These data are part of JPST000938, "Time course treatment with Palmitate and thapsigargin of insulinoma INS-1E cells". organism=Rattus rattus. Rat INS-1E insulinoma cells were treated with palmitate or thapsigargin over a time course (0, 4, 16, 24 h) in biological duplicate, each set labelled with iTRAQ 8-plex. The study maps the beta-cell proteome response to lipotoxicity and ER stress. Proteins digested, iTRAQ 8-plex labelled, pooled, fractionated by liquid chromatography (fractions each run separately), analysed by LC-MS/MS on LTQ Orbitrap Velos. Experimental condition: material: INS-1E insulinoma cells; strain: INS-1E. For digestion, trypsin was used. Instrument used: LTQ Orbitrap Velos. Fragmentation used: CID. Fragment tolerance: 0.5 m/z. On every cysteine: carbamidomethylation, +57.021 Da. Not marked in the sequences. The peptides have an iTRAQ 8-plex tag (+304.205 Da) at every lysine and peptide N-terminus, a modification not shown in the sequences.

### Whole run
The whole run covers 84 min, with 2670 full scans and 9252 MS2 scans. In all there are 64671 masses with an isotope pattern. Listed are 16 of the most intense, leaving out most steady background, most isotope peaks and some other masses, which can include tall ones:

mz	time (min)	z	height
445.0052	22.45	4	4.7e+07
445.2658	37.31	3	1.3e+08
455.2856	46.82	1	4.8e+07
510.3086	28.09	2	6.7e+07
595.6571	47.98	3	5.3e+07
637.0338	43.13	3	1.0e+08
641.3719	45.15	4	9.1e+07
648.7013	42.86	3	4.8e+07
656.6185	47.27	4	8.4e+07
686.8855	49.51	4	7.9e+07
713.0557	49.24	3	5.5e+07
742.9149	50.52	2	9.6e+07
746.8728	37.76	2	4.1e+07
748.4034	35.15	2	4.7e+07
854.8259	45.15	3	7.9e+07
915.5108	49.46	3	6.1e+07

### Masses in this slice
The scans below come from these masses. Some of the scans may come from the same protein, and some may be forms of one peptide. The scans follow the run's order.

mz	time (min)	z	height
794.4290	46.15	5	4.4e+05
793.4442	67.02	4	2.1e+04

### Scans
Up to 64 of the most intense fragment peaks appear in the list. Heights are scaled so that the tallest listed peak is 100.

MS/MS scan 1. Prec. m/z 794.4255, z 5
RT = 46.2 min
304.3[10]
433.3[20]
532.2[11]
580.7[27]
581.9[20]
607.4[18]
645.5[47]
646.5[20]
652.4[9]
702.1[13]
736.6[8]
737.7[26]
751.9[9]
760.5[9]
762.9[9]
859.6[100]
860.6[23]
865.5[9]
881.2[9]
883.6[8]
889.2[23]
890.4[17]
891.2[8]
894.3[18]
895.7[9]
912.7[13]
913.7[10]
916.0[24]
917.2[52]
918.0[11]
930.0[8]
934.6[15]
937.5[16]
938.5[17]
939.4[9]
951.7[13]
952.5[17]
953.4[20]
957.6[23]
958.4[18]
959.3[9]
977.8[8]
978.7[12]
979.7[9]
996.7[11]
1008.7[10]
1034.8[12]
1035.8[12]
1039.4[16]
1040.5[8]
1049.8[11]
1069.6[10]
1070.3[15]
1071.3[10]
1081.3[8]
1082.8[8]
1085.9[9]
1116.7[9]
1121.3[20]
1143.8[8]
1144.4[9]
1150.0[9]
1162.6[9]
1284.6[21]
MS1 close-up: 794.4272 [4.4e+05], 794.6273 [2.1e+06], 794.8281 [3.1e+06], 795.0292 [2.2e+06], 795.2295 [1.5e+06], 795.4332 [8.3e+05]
Likeliest peptide: unassigned

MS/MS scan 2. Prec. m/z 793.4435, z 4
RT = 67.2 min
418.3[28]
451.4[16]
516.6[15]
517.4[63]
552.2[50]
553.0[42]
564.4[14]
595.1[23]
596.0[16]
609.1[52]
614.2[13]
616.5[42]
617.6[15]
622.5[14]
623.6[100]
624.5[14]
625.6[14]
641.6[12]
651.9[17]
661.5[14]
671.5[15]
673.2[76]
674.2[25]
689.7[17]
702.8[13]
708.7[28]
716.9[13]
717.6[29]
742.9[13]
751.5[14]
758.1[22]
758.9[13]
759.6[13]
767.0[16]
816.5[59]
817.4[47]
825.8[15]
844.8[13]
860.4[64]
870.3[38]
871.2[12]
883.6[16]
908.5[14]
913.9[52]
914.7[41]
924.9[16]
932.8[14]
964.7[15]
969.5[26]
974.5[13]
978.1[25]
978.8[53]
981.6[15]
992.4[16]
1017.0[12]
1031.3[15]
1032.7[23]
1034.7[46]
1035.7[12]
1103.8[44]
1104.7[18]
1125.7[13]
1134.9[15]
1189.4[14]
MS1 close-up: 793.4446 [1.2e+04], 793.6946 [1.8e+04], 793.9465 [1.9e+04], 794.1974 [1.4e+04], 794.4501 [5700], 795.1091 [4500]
Likeliest peptide: none found

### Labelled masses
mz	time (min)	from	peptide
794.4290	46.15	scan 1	not assigned
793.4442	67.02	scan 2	not assigned